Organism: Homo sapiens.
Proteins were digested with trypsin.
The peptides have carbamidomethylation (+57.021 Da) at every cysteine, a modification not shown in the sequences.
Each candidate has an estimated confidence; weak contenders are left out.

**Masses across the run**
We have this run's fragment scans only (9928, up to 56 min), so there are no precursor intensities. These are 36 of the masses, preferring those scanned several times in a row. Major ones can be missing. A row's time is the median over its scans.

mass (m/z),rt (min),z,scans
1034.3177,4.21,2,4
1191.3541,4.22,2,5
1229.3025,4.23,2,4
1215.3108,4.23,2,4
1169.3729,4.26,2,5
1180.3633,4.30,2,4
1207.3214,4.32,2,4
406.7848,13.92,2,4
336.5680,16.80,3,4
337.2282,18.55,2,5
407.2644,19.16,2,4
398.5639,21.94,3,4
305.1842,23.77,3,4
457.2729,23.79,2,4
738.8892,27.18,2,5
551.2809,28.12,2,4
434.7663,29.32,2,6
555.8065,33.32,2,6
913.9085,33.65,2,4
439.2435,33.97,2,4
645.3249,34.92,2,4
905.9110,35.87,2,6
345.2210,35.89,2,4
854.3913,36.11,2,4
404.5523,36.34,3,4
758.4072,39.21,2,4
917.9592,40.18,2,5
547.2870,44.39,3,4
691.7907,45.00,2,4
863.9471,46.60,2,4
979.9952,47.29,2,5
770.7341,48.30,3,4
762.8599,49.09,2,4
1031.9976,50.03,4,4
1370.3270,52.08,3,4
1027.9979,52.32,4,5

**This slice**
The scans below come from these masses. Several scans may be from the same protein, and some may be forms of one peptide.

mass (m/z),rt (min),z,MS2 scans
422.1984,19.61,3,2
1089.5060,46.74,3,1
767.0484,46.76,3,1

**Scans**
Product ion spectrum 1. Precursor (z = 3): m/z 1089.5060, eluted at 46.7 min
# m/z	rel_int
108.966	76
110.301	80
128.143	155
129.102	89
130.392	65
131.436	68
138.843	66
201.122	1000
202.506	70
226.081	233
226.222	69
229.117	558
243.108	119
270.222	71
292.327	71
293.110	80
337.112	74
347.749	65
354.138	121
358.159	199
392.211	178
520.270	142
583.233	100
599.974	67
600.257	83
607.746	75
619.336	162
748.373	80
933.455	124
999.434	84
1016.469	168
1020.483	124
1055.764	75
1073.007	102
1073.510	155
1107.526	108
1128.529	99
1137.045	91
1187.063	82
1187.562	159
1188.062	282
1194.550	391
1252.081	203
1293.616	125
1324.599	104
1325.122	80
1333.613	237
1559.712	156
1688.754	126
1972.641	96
Peaks accounted for:
392.211 y4
520.270 y5 +Q
619.336 y6 +V
748.373 y7 +E
933.455 y9 +GQ
1020.483 y10 +S
1107.526 y11 +S
1194.550 y12 +S
1293.616 y13 +V
1559.712 y15 +HE
1688.754 y16 +E
1016.469 y19²⁺ +TQ(deam)I
1073.007 y20²⁺ +I
1137.045 y21²⁺ +Q
1187.562 y22²⁺ +T
1252.081 y23²⁺ +E
1333.613 y24²⁺ +Y
229.117 b2 +DI
358.159 b3 +E
600.257 b5 +NQ
129.102 y1-H2O
1128.529 y21-NH3²⁺
1324.599 y24-H2O²⁺
583.233 b5-NH3
201.122 a2
243.108 internal NQ
293.110 internal YE
1073.510 y20²⁺ iso1
1188.062 y22²⁺ iso1
Putative peptide: DIENQYETQITQ(deam)IEHEVSSSGQEVQSSAK via the M+1 peak, probable, 90%

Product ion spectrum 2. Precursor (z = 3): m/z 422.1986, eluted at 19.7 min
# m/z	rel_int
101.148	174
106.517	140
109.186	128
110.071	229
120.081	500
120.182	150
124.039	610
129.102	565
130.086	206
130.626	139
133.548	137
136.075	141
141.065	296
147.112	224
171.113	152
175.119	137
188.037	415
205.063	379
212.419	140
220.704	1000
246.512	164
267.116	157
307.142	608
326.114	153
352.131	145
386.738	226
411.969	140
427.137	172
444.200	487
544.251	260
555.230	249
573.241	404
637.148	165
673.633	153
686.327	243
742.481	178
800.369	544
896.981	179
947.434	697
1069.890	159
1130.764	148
Peaks accounted for:
147.112 y1 +K
307.142 y2 +C
444.200 y3 +H
573.241 y4 +Q(deam)
686.327 y5 +I
800.369 y6 +N
947.434 y7 +F
171.113 b2 +LG
129.102 y1-H2O
130.086 y1-NH3
555.230 y4-H2O
352.131 internal GM(ox)F
427.137 internal Q(deam)HC
110.071 immonium H
120.081 immonium F
Putative peptide: LGM(ox)FNIQ(deam)HCK, confident, 99%

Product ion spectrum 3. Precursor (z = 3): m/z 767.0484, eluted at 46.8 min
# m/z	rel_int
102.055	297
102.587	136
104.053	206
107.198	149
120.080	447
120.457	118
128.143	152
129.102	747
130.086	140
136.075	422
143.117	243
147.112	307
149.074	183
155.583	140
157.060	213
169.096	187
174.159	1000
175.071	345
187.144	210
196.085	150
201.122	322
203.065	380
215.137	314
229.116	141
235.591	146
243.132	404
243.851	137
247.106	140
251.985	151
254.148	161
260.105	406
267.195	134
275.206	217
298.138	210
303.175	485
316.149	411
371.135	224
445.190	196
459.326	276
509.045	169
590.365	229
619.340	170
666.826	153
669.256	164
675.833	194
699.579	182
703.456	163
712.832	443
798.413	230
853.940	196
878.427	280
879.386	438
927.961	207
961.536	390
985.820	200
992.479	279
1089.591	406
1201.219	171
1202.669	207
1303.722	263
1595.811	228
Peaks accounted for:
147.112 y1 +K
275.206 y2 +K
459.326 y4 +AL
590.365 y5 +M
703.456 y6 +L
961.536 y8 +EE
1089.591 y9 +Q
1202.669 y10 +L
1303.722 y11 +T
1595.811 y13 +YE
798.413 y13²⁺
927.961 y15²⁺ +MQ
992.479 y16²⁺ +E
203.065 b2 +SD
316.149 b3 +L
445.190 b4 +E
129.102 y1-H2O
130.086 y1-NH3
853.940 y14-NH3²⁺
298.138 b3-H2O
175.071 a2
102.055 immonium E
104.053 immonium M
136.075 immonium Y
Putative peptide: SDLEMQYETLQEELMALKK, confident, 99%

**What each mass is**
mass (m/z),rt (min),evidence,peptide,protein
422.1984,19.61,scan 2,LGM(ox)FNIQ(deam)HCK,SERPINA1
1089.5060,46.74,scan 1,DIENQYETQITQ(deam)IEHEVSSSGQEVQSSAK via the M+1 peak,"KRT9 (or a close relative), a contaminant"
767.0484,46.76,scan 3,SDLEMQYETLQEELMALKK,"KRT9 (or a close relative), a contaminant"

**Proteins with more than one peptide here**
- Scans 1 and 3: 2 peptides of Keratin, type I cytoskeletal 9 (KRT9, P35527), a common contaminant. These scans cover residues 272-290 and 340-368 of its 623 residues.